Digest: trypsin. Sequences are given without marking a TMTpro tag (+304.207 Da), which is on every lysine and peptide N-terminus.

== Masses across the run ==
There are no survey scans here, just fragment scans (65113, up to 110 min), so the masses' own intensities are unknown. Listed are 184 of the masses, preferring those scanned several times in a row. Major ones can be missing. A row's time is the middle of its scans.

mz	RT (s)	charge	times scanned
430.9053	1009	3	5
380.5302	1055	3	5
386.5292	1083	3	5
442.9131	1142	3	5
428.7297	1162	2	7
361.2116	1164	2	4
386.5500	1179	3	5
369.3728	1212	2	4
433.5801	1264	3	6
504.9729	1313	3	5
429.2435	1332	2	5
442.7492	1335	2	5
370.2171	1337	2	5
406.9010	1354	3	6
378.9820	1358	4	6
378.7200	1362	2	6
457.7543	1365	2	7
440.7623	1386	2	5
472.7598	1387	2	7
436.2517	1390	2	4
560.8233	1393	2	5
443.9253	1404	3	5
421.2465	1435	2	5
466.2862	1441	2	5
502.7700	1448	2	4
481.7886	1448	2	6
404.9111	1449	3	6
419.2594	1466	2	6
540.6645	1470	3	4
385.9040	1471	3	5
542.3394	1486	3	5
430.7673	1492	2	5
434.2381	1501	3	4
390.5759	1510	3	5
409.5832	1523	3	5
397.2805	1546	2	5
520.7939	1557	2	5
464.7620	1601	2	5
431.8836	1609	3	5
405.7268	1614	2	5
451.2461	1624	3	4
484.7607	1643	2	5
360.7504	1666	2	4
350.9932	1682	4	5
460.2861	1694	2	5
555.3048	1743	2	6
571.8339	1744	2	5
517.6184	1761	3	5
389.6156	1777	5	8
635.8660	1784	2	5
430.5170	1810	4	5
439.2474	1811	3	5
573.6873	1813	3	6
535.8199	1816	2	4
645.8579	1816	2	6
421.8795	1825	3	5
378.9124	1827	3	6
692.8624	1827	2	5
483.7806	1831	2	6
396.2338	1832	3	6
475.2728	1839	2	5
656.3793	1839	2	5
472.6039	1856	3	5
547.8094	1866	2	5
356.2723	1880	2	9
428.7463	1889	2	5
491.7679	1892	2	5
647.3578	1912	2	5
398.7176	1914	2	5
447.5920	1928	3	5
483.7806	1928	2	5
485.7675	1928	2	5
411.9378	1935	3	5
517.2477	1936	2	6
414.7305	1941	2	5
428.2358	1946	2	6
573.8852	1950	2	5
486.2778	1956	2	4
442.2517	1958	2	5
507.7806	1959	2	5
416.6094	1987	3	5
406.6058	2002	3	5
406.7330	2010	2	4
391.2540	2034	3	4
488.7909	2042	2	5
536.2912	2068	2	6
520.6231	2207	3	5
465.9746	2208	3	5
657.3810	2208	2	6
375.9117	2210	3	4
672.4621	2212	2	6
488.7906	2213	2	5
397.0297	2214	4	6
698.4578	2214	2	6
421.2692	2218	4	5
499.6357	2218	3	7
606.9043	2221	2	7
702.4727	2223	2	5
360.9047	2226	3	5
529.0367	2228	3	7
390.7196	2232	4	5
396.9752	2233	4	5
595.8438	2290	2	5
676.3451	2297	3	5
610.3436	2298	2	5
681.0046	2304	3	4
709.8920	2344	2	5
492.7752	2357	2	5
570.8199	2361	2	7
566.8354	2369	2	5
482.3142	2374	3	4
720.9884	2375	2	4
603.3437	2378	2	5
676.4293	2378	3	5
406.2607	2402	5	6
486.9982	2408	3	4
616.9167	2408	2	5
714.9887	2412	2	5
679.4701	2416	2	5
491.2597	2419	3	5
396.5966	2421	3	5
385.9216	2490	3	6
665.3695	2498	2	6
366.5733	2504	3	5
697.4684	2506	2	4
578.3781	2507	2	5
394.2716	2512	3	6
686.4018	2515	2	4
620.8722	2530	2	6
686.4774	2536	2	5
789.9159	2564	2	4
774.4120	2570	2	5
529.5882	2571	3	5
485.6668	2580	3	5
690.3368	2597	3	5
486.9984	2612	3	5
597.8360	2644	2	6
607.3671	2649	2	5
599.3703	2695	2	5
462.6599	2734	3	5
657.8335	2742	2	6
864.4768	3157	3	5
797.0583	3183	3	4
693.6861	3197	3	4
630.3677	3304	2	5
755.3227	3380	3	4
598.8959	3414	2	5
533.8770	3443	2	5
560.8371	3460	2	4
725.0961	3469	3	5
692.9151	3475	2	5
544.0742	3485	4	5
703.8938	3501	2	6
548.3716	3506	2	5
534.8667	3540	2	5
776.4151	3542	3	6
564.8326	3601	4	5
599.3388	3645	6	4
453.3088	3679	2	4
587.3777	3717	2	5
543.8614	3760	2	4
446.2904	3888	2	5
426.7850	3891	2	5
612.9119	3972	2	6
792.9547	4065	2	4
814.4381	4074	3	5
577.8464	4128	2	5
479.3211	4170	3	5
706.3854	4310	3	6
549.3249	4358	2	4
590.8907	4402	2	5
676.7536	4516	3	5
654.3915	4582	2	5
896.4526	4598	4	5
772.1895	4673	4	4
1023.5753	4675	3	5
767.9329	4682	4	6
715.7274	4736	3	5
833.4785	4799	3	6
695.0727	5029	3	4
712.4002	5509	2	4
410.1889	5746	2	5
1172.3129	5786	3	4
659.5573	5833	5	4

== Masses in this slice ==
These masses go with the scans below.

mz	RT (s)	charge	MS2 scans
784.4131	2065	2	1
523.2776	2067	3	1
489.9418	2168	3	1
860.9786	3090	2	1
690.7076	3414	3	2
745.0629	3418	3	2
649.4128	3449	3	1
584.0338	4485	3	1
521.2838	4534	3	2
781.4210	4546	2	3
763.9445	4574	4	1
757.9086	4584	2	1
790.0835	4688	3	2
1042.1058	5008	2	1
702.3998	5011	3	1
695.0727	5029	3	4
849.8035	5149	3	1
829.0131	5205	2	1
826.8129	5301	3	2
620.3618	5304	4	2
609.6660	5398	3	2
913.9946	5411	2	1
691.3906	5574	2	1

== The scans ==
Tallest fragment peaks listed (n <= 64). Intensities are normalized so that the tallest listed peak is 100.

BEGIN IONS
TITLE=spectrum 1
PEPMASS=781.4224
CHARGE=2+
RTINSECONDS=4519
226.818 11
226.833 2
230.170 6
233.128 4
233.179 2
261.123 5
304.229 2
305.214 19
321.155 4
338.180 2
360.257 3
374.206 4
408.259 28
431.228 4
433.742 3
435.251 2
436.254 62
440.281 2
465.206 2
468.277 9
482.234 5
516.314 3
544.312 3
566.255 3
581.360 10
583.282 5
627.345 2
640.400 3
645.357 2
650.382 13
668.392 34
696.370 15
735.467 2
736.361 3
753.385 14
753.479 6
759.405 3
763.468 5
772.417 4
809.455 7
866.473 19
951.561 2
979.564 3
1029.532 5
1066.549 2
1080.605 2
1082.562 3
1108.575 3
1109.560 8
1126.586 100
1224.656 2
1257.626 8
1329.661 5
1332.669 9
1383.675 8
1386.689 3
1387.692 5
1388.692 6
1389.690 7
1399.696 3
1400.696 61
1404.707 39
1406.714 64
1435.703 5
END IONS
Annotation:
* 233.13 = internal PY-CO
* 261.12 = internal PY
* 305.21 = tag ion
* 321.16 = y2-NH3+
* 338.18 = y2+
* 374.21 = internal PYI
* 408.26 = a1+
* 431.23 = internal PYIG
* 433.74 = y8++
* 436.25 = b1+
* 465.21 = y4-NH3+
* 482.23 = y4+
* 544.31 = internal PYIGL
* 566.26 = y5-NH3+
* 583.28 = y5+
* 645.36 = internal PYIGLT
* 696.37 = b3+
* 736.36 = y7-NH3+
* 753.39 = y7+
* 772.42 = parent-H2O++
* 809.46 = b4+
* 866.47 = b5+
* 951.56 = a6+
* 979.56 = b6+
* 1029.53 = y9+
* 1080.61 = b7+
* 1108.58 = y10-H2O+
* 1109.56 = y10-NH3+
* 1126.59 = y10+
* 1224.66 = b9+
Interpretation: MPYIGLTGSYR (confident, 99%)

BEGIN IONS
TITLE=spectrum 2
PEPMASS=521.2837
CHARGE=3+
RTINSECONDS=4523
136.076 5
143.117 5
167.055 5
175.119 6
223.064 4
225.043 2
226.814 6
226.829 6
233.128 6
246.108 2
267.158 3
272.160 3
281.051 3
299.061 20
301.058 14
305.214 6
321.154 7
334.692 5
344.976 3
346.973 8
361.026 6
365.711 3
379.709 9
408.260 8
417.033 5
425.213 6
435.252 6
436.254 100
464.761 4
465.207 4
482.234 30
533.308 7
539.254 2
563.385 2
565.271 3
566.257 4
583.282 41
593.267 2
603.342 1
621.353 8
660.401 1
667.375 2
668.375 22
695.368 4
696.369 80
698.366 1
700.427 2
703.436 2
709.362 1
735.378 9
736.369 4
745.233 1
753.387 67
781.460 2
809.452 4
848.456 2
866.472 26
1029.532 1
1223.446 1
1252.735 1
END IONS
Same neutral mass as scan 1, in a different charge state and at about the same time. The peaks in common include scan 1's b1+, b3+, b4+, b5+, y4+, y5+, y7+ and y9+.
Annotation:
* 136.08 = Imm-Y
* 175.12 = y1+
* 246.11 = internal TGS
* 272.16 = internal GLT
* 305.21 = tag ion
* 321.15 = y2-NH3+
* 408.26 = a1+
* 425.21 = y3+
* 436.25 = b1+
* 465.21 = y4-NH3+
* 482.23 = y4+
* 533.31 = b2+
* 565.27 = y5-H2O+
* 566.26 = y5-NH3+
* 583.28 = y5+
* 668.38 = a3+
* 696.37 = b3+
* 735.38 = y7-H2O+
* 753.39 = y7+
* 781.46 = a4+
* 809.45 = b4+
* 848.46 = b5-H2O+
* 866.47 = b5+
* 1029.53 = y9+
Interpretation: MPYIGLTGSYR (confident, 99%)

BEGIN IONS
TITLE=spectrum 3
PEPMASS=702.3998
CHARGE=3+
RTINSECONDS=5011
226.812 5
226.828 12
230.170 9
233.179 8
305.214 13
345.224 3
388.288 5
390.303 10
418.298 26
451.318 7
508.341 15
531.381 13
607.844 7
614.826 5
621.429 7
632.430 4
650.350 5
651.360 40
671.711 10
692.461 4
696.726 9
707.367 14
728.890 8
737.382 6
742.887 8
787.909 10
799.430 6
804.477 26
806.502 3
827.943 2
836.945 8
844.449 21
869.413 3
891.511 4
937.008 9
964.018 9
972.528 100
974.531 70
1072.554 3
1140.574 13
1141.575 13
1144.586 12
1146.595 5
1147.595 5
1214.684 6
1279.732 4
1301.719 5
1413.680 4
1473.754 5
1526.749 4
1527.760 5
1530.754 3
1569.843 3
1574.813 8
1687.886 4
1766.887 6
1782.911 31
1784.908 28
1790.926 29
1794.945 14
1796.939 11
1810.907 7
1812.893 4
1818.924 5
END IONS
Annotation: nothing assigned
Interpretation: unidentified

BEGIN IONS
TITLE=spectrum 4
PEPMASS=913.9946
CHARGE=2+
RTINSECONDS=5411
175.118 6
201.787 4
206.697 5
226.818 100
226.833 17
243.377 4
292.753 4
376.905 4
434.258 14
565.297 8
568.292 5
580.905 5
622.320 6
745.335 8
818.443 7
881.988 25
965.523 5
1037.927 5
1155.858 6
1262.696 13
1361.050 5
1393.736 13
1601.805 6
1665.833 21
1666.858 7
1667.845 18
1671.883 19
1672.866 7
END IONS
Annotation:
* 175.12 = y1+
* 434.26 = b1+
* 565.30 = b2+
* 622.32 = b3+
* 818.44 = b5+
* 1262.70 = y12+
* 1393.74 = y13+
Interpretation: EMGPVFTSLMLAAR (fairly confident, 90%)

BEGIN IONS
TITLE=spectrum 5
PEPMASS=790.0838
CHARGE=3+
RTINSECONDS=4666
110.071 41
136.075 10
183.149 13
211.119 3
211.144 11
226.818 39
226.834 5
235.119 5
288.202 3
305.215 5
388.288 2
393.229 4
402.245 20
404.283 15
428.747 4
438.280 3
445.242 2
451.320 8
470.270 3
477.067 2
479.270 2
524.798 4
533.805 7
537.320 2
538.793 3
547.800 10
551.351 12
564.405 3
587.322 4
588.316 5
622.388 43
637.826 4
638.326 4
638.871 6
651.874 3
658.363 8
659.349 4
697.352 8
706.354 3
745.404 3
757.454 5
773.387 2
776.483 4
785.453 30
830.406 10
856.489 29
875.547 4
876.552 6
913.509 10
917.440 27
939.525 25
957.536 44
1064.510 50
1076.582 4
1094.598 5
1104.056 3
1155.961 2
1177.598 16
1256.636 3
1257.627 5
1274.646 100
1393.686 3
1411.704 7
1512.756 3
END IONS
Annotation:
* 110.07 = Imm-H
* 136.08 = Imm-Y
* 183.15 = internal PI-CO
* 211.14 = internal PI
* 235.12 = internal HP
* 288.20 = y2+
* 305.22 = tag ion
* 402.25 = y3+
* 404.28 = b1+
* 445.24 = internal PIFS
* 538.79 = b7-H2O++
* 547.80 = b7++
* 551.35 = b2+
* 587.32 = b8-H2O++
* 588.32 = y5+
* 622.39 = b3+
* 637.83 = y12++
* 638.33 = y12++ isotope
* 659.35 = y6+
* 697.35 = y13-H2O++
* 706.35 = y13++
* 757.45 = a4+
* 773.39 = y7+
* 785.45 = b4+
* 830.41 = y8+
* 856.49 = b5+
* 917.44 = y9+
* 939.53 = b6-H2O+
* 957.54 = b6+
* 1064.51 = y10+
* 1076.58 = b7-H2O+
* 1094.60 = b7+
* 1177.60 = y11+
* 1256.64 = y12-H2O+
* 1257.63 = y12-NH3+
* 1274.65 = y12+
* 1393.69 = y13-H2O+
* 1411.70 = y13+
* 1512.76 = y14+
Interpretation: VFAYATHPIFSGNAAN[Deamidated]NLR (leaning, 65%); alternatively VFAYATHPIFSGN[Deamidated]AANNLR (doubtful, 30%)
The fragments leave the site open.

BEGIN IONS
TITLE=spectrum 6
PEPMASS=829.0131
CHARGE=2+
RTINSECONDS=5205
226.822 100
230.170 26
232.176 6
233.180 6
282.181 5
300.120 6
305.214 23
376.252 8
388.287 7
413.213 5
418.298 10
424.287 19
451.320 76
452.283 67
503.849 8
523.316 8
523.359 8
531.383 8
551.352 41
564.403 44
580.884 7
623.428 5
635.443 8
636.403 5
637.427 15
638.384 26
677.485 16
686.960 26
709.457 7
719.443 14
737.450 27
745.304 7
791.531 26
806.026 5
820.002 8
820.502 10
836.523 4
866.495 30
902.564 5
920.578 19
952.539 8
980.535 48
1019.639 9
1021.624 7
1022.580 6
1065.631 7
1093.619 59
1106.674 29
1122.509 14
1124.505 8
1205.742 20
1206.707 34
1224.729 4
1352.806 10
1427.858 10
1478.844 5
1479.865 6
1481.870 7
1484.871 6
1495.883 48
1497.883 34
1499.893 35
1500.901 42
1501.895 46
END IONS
Annotation:
* 305.21 = tag ion
* 424.29 = a1+
* 451.32 = y1+
* 452.28 = b1+
* 523.36 = a2+
* 551.35 = b2+
* 564.40 = y2+
* 638.38 = b3+
* 677.49 = y3+
* 709.46 = a4+
* 719.44 = b4-H2O+
* 737.45 = b4+
* 791.53 = y4+
* 820.00 = parent-H2O++
* 820.50 = parent-NH3++
* 866.50 = b5+
* 902.56 = y5-H2O+
* 920.58 = y5+
* 952.54 = a6+
* 980.54 = b6+
* 1019.64 = y6+
* 1065.63 = a7+
* 1093.62 = b7+
* 1106.67 = y7+
* 1205.74 = y8+
* 1206.71 = b8+
Interpretation: FVSVENLLK (confident, 99%)

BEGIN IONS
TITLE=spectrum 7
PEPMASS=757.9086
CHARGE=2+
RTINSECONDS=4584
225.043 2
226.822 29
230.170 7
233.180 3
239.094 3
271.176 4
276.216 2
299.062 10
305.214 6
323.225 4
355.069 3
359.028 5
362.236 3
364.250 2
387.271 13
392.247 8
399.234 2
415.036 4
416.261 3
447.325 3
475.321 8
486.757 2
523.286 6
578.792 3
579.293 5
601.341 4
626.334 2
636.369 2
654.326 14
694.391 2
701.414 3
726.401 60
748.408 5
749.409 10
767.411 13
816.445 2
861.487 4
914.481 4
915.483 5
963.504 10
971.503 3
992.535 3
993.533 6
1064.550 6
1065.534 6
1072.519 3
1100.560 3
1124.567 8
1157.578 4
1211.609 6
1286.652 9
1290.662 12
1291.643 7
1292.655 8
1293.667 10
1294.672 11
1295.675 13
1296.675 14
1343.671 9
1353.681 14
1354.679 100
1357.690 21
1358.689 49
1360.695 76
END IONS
Annotation:
* 271.18 = y2-NH3+
* 305.21 = tag ion
* 364.25 = a1+
* 392.25 = b1+
* 399.23 = y4-NH3+
* 416.26 = y4+
* 523.29 = b2+
* 601.34 = y6+
* 626.33 = a3+
* 654.33 = b3+
* 748.41 = y7+
* 767.41 = b4+
* 861.49 = y8+
* 914.48 = b5+
* 971.50 = b6+
* 992.54 = y9+
Interpretation: SMMIFGQGAIR (fairly confident, 90%)

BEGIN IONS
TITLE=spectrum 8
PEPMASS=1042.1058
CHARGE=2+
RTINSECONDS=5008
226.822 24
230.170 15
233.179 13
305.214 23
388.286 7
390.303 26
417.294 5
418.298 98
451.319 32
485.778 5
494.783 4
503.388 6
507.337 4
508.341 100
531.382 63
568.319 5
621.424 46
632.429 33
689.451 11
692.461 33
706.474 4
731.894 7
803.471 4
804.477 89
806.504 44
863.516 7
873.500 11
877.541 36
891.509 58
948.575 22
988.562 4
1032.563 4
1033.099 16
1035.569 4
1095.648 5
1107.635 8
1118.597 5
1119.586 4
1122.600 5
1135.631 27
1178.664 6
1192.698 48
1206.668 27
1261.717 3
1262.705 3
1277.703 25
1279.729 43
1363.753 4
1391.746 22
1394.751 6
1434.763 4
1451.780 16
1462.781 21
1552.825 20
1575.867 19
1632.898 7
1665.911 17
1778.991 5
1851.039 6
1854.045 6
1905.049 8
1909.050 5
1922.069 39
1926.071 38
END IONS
Annotation:
* 305.21 = tag ion
* 390.30 = a1+
* 418.30 = b1+
* 451.32 = y1+
* 503.39 = a2+
* 508.34 = y2+
* 531.38 = b2+
* 621.42 = y3+
* 632.43 = b3+
* 689.45 = b4+
* 692.46 = y4+
* 804.48 = b5+
* 806.50 = y5+
* 863.52 = a6+
* 873.50 = b6-H2O+
* 877.54 = y6+
* 891.51 = b6+
* 948.58 = y7+
* 988.56 = b7+
* 1033.10 = parent-H2O++
* 1095.65 = y8+
* 1107.64 = a8+
* 1135.63 = b8+
* 1192.70 = y9+
* 1206.67 = b9+
* 1261.72 = y10-H2O+
* 1262.71 = y10-NH3+
* 1277.70 = b10+
* 1279.73 = y10+
* 1363.75 = a11+
* 1391.75 = b11+
* 1394.75 = y11+
* 1434.76 = y12-NH3+
* 1451.78 = y12+
* 1462.78 = b12+
* 1552.83 = y13+
* 1575.87 = b13+
* 1632.90 = b14+
* 1665.91 = y14+
Interpretation: LLTGDSPFAANALGK (confident, 99%)

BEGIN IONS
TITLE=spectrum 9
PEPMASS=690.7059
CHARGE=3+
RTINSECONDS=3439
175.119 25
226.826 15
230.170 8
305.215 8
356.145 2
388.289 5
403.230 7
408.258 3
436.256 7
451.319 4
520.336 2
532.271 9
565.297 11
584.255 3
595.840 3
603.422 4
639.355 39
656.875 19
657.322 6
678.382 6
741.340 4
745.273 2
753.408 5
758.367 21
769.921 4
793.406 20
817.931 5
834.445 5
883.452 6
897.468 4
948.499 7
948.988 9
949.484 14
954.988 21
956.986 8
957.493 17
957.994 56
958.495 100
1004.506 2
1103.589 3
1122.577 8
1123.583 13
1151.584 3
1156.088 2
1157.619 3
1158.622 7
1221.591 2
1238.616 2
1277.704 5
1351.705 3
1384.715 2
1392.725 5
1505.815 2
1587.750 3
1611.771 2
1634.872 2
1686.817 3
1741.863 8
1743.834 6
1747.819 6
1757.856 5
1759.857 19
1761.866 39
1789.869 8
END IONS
Annotation:
* 175.12 = y1+
* 305.22 = tag ion
* 356.15 = internal PEE
* 403.23 = y3+
* 408.26 = a1+
* 436.26 = b1+
* 532.27 = y4+
* 565.30 = b2+
* 584.26 = internal PEELD
* 595.84 = y7++
* 639.36 = y8++
* 656.88 = b6++
* 678.38 = b3+
* 741.34 = y6-NH3+
* 753.41 = y10++
* 758.37 = y6+
* 769.92 = b8++
* 793.41 = b4+
* 817.93 = y11++
* 834.45 = b9++
* 948.50 = b11++
* 1277.70 = y8+
* 1392.73 = y9+
* 1505.82 = y10+
Interpretation: MQ[Deamidated]IDSKPEELDR (confident, 99%)

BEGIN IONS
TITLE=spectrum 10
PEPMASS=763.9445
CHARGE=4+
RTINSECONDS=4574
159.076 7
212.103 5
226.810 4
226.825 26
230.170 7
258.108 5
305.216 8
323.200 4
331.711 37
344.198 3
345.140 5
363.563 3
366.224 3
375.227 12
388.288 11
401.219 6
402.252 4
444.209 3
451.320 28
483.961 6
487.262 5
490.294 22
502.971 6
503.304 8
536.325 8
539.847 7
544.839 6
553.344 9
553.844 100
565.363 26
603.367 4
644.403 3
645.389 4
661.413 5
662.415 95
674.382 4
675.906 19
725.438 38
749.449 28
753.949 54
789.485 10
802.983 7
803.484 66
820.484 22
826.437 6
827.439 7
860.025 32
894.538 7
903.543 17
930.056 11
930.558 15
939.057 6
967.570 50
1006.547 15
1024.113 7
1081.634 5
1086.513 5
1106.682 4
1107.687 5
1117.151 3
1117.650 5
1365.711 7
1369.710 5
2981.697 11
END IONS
Annotation:
* 159.08 = internal SA
* 212.10 = internal PN
* 258.11 = internal N[Deamidated]AA
* 305.22 = tag ion
* 323.20 = y3-NH3++
* 331.71 = y3++
* 344.20 = internal PFV
* 345.14 = internal N[Deamidated]AAS
* 366.22 = y4-H2O++
* 375.23 = y4++
* 401.22 = internal PFVG
* 451.32 = y1+
* 490.29 = b2+
* 544.84 = b5-H2O++
* 553.84 = b5++
* 565.36 = y2+
* 644.40 = y3-H2O+
* 645.39 = y3-NH3+
* 662.42 = y3+
* 674.38 = b4+
* 675.91 = b7++
* 725.44 = b8++
* 749.45 = y4+
* 753.95 = b9++
* 803.48 = b10++
* 820.48 = y5+
* 860.03 = b11++
* 894.54 = b12-H2O++
* 903.54 = b12++
* 930.06 = b13-H2O++
* 930.56 = b13-H2O++ isotope
* 939.06 = b13++
* 967.57 = b14++
* 1006.55 = y7+
* 1024.11 = b15++
* 1081.63 = b16++
* 1106.68 = b5+
* 1107.69 = b5+ isotope
* 1117.15 = b17++
* 1117.65 = b17++ isotope
Interpretation: GQPSKPFVGVLSAGIN[Deamidated]AASPNK (confident, 98%)

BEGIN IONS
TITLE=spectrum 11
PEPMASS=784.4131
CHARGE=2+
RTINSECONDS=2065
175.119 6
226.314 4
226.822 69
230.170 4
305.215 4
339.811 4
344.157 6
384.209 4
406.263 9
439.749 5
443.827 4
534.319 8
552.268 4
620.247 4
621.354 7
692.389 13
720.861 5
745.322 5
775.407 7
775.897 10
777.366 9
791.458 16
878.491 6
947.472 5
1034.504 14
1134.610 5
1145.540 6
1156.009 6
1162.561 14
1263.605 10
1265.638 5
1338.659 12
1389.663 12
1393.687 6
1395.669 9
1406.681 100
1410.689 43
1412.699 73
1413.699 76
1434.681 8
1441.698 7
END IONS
Annotation:
* 175.12 = y1+
* 305.22 = tag ion
* 344.16 = internal SQQ
* 406.26 = b1+
* 534.32 = b2+
* 621.35 = b3+
* 692.39 = b4+
* 775.41 = parent-H2O++
* 775.90 = parent-NH3++
* 777.37 = y6+
* 791.46 = b5+
* 878.49 = b6+
* 947.47 = y8+
* 1034.50 = y9+
* 1134.61 = b8+
* 1145.54 = y10-NH3+
* 1162.56 = y10+
* 1265.64 = b9+
Interpretation: TQSAVSQQMQR (confident, 99%)

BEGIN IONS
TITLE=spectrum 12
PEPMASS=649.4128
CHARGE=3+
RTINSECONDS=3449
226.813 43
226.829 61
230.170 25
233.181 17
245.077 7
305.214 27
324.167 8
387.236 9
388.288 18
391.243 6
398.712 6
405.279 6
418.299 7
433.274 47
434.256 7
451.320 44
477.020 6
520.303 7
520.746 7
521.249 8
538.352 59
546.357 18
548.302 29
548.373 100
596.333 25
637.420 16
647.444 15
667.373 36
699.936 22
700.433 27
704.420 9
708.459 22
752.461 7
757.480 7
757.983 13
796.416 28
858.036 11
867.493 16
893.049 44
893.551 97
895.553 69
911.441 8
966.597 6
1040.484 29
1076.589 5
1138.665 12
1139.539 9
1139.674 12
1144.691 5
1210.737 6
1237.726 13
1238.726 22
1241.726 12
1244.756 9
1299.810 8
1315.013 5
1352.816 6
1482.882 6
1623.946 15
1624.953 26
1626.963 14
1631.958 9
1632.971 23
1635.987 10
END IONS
Annotation:
* 305.21 = tag ion
* 405.28 = a1+
* 433.27 = b1+
* 451.32 = y1+
* 546.36 = b2+
* 548.37 = y2+
* 647.44 = y3+
* 699.94 = b7++
* 700.43 = b7++ isotope
* 704.42 = b4+
* 752.46 = internal GYKV
* 757.48 = y8++
* 757.98 = y8++ isotope
* 867.49 = b5+
* 1299.81 = b6+
Interpretation: QLTGYKVPK (confident, 99%)

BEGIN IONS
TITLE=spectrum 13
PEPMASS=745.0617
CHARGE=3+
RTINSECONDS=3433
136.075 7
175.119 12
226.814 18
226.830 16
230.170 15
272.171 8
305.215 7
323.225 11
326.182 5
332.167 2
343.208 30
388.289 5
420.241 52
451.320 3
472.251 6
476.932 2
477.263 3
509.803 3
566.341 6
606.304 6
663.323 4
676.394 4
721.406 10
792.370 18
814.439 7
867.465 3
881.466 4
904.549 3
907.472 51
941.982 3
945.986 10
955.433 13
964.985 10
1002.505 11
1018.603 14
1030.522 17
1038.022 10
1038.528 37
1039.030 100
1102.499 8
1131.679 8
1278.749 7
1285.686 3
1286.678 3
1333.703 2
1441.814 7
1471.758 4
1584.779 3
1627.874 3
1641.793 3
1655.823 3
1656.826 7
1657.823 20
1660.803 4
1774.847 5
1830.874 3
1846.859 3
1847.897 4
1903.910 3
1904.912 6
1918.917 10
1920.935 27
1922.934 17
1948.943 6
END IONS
Annotation:
* 136.08 = Imm-Y
* 175.12 = y1+
* 305.22 = tag ion
* 326.18 = y3-NH3+
* 343.21 = y3+
* 420.24 = b1+
* 472.25 = y4+
* 477.26 = b2+
* 509.80 = y6++
* 566.34 = y7++
* 606.30 = b3+
* 663.32 = b4+
* 676.39 = internal NKE
* 721.41 = y9++
* 792.37 = b5+
* 814.44 = y11++
* 881.47 = b10++
* 904.55 = y5+
* 907.47 = y13++
* 945.99 = b11++
* 955.43 = b6+
* 1018.60 = y6+
* 1102.50 = b7+
* 1131.68 = y7+
* 1278.75 = y8+
* 1441.81 = y9+
* 1627.87 = y11+
Interpretation: N[Deamidated]GEGEYFINKEPAR (confident, 99%)

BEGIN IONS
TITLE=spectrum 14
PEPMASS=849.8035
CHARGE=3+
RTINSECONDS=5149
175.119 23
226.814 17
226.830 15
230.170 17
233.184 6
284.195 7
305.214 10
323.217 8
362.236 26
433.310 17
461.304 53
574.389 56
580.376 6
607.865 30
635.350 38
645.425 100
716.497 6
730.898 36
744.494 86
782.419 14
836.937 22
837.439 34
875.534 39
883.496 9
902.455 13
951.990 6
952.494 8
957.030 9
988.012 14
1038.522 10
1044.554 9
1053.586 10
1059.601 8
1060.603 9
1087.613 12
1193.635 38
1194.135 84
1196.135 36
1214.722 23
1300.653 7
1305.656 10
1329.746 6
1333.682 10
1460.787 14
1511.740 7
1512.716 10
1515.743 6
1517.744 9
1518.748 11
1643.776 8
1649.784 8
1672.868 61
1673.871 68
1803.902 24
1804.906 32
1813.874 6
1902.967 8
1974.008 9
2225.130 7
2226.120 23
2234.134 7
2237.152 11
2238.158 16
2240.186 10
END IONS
Annotation:
* 175.12 = y1+
* 284.20 = internal VLA
* 305.21 = tag ion
* 362.24 = b1+
* 433.31 = a2+
* 461.30 = b2+
* 574.39 = b3+
* 580.38 = internal KF
* 607.87 = y7++
* 635.35 = y5+
* 645.43 = b4+
* 716.50 = a5+
* 730.90 = y9++
* 744.49 = b5+
* 782.42 = y6+
* 836.94 = y11++
* 837.44 = y11++ isotope
* 875.53 = b6+
* 883.50 = b11++
* 902.46 = y12++
* 951.99 = y13++
* 952.49 = y13++ isotope
* 957.03 = b12++
* 1038.52 = internal PDMDKF
* 1087.61 = b8+
* 1214.72 = y7+
* 1329.75 = y8+
* 1333.68 = b10+
* 1460.79 = y9+
* 1672.87 = y11+
* 1673.87 = y11+ isotope
* 1803.90 = y12+
* 1804.91 = y12+ isotope
* 1902.97 = y13+
* 1974.01 = y14+
Interpretation: GVLAVMPDMDKFPYTVR (confident, 99%)

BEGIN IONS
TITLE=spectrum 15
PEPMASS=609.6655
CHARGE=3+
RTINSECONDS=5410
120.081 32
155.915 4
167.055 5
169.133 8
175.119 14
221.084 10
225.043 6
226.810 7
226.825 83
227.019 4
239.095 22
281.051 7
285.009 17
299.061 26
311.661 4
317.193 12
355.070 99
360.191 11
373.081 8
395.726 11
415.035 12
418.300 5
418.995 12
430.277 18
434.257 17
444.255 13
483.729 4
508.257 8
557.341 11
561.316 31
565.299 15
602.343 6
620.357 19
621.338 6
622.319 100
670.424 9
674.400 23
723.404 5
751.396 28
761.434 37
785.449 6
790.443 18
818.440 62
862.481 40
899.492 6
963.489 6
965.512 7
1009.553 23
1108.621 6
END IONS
The same neutral mass as scan 4, in a different charge state and at about the same time. Recurring here: that scan's b1+, b2+, b3+, b5+ and y1+.
Annotation:
* 120.08 = Imm-F
* 175.12 = y1+
* 317.19 = y3+
* 430.28 = y4+
* 434.26 = b1+
* 561.32 = y5+
* 565.30 = b2+
* 622.32 = b3+
* 674.40 = y6+
* 761.43 = y7+
* 790.44 = a5+
* 818.44 = b5+
* 862.48 = y8+
* 965.51 = b6+
* 1009.55 = y9+
* 1108.62 = y10+
Interpretation: EMGPVFTSLMLAAR (confident, 99%)

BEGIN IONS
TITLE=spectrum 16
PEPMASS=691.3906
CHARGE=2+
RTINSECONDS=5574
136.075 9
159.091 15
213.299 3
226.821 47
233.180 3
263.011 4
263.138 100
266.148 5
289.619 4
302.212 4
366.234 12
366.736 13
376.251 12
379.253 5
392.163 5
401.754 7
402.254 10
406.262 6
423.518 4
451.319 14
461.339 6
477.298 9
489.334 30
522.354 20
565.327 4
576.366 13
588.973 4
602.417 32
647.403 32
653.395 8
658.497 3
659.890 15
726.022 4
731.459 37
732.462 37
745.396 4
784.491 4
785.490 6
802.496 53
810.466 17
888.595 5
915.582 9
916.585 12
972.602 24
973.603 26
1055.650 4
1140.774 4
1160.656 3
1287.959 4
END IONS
Annotation:
* 263.14 = y2+
* 376.25 = b1+
* 392.16 = y3-H2O+
* 461.34 = a2+
* 489.33 = b2+
* 602.42 = b3+
* 731.46 = b4+
* 784.49 = b5-H2O+
* 802.50 = b5+
* 915.58 = b6+
* 972.60 = b7+
* 973.60 = b7+ isotope
Interpretation: ALLEALGM[Oxidation]PF (confident, 99%)

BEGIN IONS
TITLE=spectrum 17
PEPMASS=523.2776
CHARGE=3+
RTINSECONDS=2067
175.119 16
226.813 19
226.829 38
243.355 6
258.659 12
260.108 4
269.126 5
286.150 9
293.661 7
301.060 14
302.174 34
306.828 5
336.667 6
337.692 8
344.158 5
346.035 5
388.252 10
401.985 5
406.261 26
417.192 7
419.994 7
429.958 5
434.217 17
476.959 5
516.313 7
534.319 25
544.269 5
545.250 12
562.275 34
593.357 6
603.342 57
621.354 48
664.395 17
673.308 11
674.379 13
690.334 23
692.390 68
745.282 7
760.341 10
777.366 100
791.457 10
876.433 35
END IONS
Same neutral mass as scan 11, in a different charge state and at about the same time. The peaks in common include scan 11's b1+, b2+, b3+, b4+, b5+, y1+ and y6+.
Annotation:
* 175.12 = y1+
* 260.11 = internal QM
* 286.15 = y2-NH3+
* 344.16 = internal SQQ
* 406.26 = b1+
* 417.19 = y3-NH3+
* 434.22 = y3+
* 516.31 = b2-H2O+
* 534.32 = b2+
* 544.27 = y4-H2O+
* 545.25 = y4-NH3+
* 562.28 = y4+
* 593.36 = a3+
* 603.34 = b3-H2O+
* 621.35 = b3+
* 664.40 = a4+
* 673.31 = y5-NH3+
* 674.38 = b4-H2O+
* 690.33 = y5+
* 692.39 = b4+
* 760.34 = y6-NH3+
* 777.37 = y6+
* 791.46 = b5+
* 876.43 = y7+
Interpretation: TQSAVSQQMQR (confident, 99%)

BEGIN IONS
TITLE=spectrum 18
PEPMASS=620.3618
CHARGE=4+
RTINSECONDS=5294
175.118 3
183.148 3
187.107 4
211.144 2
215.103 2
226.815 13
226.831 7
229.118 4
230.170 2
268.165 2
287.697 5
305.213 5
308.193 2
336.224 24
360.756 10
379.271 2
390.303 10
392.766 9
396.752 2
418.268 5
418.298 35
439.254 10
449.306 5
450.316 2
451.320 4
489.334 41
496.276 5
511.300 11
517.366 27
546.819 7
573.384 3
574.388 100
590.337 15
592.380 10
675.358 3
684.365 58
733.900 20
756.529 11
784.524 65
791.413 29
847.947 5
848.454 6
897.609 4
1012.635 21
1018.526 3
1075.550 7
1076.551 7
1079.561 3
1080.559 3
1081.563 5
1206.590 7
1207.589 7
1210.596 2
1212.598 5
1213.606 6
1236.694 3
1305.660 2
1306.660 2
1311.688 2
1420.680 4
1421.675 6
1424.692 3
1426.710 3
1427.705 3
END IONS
Annotation:
* 175.12 = y1+
* 183.15 = internal PL-CO
* 187.11 = internal DV-CO
* 211.14 = internal PL
* 215.10 = internal DV
* 229.12 = internal ID
* 268.17 = internal GPL
* 305.21 = tag ion
* 360.76 = y3++
* 390.30 = a1+
* 418.27 = y4++
* 418.30 = b1+
* 439.25 = internal PLID
* 511.30 = y6++
* 517.37 = b2+
* 546.82 = y7++
* 574.39 = b3+
* 590.34 = y8++
* 675.36 = y10-H2O++
* 684.37 = y10++
* 733.90 = y11++
* 756.53 = a5+
* 784.52 = b5+
* 791.41 = y12++
* 847.95 = y13++
* 848.45 = y13++ isotope
* 897.61 = b6+
* 1012.64 = b7+
* 1236.69 = y9+
Interpretation: LVGPLIDVMGSAGEDLKR (confident, 99%)

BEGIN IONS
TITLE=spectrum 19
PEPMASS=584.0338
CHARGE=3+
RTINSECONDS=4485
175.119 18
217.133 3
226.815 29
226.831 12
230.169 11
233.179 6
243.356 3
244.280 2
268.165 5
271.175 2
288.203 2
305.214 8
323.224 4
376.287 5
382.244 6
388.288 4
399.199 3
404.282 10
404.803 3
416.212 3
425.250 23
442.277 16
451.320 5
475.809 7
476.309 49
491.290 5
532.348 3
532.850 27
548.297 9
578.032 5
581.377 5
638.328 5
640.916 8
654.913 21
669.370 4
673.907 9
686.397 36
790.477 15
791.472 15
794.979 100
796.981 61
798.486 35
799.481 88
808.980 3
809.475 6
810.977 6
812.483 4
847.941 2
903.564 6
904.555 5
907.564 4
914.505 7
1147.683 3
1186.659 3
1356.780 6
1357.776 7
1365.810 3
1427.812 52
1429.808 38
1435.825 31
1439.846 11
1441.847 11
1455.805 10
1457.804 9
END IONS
Annotation:
* 175.12 = y1+
* 268.17 = internal PGL
* 271.18 = y2-NH3+
* 288.20 = y2+
* 305.21 = tag ion
* 376.29 = a1+
* 399.20 = internal PFPG
* 404.28 = b1+
* 425.25 = y4-NH3+
* 442.28 = y4+
* 476.31 = b3++
* 532.85 = b4++
* 578.03 = parent-H2O+++
* 581.38 = b5++
* 654.91 = b6++
* 669.37 = y6-NH3+
* 673.91 = y9++
* 686.40 = y6+
* 799.48 = y7+
* 914.51 = y8+
Interpretation: VKDIPFPGLR (confident, 99%)

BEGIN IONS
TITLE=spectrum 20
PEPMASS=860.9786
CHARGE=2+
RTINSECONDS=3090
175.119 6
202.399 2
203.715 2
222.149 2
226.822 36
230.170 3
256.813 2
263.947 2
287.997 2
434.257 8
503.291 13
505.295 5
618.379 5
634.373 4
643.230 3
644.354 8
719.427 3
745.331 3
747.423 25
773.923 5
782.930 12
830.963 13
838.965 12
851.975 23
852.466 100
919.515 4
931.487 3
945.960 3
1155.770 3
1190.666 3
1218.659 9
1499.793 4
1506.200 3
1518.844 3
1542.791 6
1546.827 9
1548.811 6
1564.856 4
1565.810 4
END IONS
Annotation:
* 175.12 = y1+
* 434.26 = b1+
* 503.29 = y5+
* 634.37 = b3+
* 644.35 = y12++
* 773.92 = b12++
* 851.98 = parent-H2O++
* 852.47 = parent-NH3++
* 919.52 = b5+
* 931.49 = y9+
* 1190.67 = a8+
* 1218.66 = b8+
* 1518.84 = a12+
* 1546.83 = b12+
Interpretation: ETVREGLEGISAR (confident, 98%)

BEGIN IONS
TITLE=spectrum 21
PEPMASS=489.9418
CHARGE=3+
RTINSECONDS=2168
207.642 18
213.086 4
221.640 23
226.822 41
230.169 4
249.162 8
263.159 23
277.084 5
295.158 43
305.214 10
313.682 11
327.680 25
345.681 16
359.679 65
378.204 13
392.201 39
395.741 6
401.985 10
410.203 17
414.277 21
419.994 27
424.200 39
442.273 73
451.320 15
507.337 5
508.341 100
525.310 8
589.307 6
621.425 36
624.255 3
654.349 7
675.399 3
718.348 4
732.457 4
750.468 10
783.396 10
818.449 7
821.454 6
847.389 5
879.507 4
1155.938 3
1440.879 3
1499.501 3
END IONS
Annotation:
* 221.64 = b1++
* 277.08 = internal M[Oxidation]E
* 295.16 = b2++
* 305.21 = tag ion
* 359.68 = b3++
* 414.28 = a1+
* 424.20 = b4++
* 442.27 = b1+
* 451.32 = y1+
* 508.34 = y2+
* 525.31 = b2-CH4SO+
* 589.31 = b2+
* 621.43 = y3+
* 654.35 = b3-CH4SO+
* 718.35 = b3+
* 732.46 = y4-H2O+
* 750.47 = y4+
* 783.40 = b4-CH4SO+
* 847.39 = b4+
* 879.51 = y5+
Interpretation: HM[Oxidation]EEIGK (confident, 99%)

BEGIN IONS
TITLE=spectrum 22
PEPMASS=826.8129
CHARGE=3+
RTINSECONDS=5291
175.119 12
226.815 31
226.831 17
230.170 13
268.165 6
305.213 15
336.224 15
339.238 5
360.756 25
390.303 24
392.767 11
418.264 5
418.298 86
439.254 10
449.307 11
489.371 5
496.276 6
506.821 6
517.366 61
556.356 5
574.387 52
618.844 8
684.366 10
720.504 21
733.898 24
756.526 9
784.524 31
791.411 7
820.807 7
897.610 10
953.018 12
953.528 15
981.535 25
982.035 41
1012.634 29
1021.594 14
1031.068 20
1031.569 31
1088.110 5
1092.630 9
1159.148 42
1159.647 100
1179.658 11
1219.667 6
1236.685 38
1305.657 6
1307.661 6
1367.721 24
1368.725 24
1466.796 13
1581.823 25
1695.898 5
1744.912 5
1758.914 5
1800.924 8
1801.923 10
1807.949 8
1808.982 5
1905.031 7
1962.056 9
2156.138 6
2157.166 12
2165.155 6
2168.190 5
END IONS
The same neutral mass as scan 18, in a different charge state and at about the same time. Shared peaks include scan 18's b7+, y1+, y3++, y4++, y9+, y10++, y11++ and y12++.
Annotation:
* 175.12 = y1+
* 268.17 = internal GPL
* 305.21 = tag ion
* 360.76 = y3++
* 390.30 = a1+
* 418.26 = y4++
* 418.30 = b1+
* 439.25 = internal PLID
* 489.37 = a2+
* 517.37 = b2+
* 574.39 = b3+
* 618.84 = y9++
* 684.37 = y10++
* 720.50 = y3+
* 733.90 = y11++
* 756.53 = a5+
* 784.52 = b5+
* 791.41 = y12++
* 820.81 = parent-H2O+++
* 897.61 = b6+
* 953.02 = y15++
* 953.53 = y15++ isotope
* 981.54 = y16++
* 982.04 = y16++ isotope
* 1012.63 = b7+
* 1021.59 = y6+
* 1031.07 = y17++
* 1031.57 = y17++ isotope
* 1092.63 = y7+
* 1179.66 = y8+
* 1219.67 = y9-NH3+
* 1236.69 = y9+
* 1367.72 = y10+
* 1368.73 = y10+ isotope
* 1466.80 = y11+
* 1581.82 = y12+
* 1758.91 = b15+
* 1905.03 = y15+
* 1962.06 = y16+
Interpretation: LVGPLIDVMGSAGEDLKR (confident, 99%)

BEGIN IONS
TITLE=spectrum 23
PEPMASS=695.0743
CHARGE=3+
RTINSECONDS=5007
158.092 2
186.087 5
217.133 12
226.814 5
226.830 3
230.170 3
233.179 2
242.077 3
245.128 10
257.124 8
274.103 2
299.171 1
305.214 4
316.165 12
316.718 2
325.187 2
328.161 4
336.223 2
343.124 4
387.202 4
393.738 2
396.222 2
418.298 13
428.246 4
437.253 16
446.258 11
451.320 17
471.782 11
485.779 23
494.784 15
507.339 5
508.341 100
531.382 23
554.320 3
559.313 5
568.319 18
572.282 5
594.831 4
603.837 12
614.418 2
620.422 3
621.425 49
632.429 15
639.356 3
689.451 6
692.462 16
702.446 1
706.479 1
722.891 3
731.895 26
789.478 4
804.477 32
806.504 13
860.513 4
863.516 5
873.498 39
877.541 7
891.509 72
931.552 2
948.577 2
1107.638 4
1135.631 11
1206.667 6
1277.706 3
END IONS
The same neutral mass as scan 8, in a different charge state and at about the same time. Recurring here: that scan's b10+, y1+, y2+, y3+, y4+, y5+, y6+ and y7+.
Annotation:
* 158.09 = internal AN-CO
* 186.09 = internal AN
* 217.13 = internal PF-CO
* 245.13 = internal PF
* 257.12 = internal AAN
* 274.10 = internal TGD
* 299.17 = internal NAL
* 305.21 = tag ion
* 316.17 = internal PFA
* 328.16 = internal AANA
* 387.20 = internal PFAA
* 418.30 = b1+
* 451.32 = y1+
* 508.34 = y2+
* 531.38 = b2+
* 572.28 = internal PFAANA
* 614.42 = b3-H2O+
* 621.43 = y3+
* 632.43 = b3+
* 689.45 = b4+
* 692.46 = y4+
* 789.48 = y5-NH3+
* 804.48 = b5+
* 806.50 = y5+
* 860.51 = y6-NH3+
* 863.52 = a6+
* 873.50 = b6-H2O+
* 877.54 = y6+
* 891.51 = b6+
* 931.55 = y7-NH3+
* 948.58 = y7+
* 1107.64 = a8+
* 1135.63 = b8+
* 1206.67 = b9+
* 1277.71 = b10+
Interpretation: LLTGDSPFAANALGK (confident, 99%)

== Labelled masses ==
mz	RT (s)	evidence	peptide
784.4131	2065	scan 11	TQSAVSQQMQR
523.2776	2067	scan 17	TQSAVSQQMQR
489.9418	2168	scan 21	HM[Oxidation]EEIGK
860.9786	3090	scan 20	ETVREGLEGISAR
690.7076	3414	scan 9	MQ[Deamidated]IDSKPEELDR
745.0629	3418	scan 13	N[Deamidated]GEGEYFINKEPAR
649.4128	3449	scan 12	QLTGYKVPK
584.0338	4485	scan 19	VKDIPFPGLR
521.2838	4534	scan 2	MPYIGLTGSYR
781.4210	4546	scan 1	MPYIGLTGSYR
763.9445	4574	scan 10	GQPSKPFVGVLSAGIN[Deamidated]AASPNK
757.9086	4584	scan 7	SMMIFGQGAIR
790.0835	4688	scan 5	VFAYATHPIFSGNAAN[Deamidated]NLR (site uncertain)
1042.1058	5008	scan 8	LLTGDSPFAANALGK
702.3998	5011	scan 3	unknown
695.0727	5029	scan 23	LLTGDSPFAANALGK
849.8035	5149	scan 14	GVLAVMPDMDKFPYTVR
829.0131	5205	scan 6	FVSVENLLK
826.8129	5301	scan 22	LVGPLIDVMGSAGEDLKR
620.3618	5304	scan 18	LVGPLIDVMGSAGEDLKR
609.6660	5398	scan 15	EMGPVFTSLMLAAR
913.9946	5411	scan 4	EMGPVFTSLMLAAR
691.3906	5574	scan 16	ALLEALGM[Oxidation]PF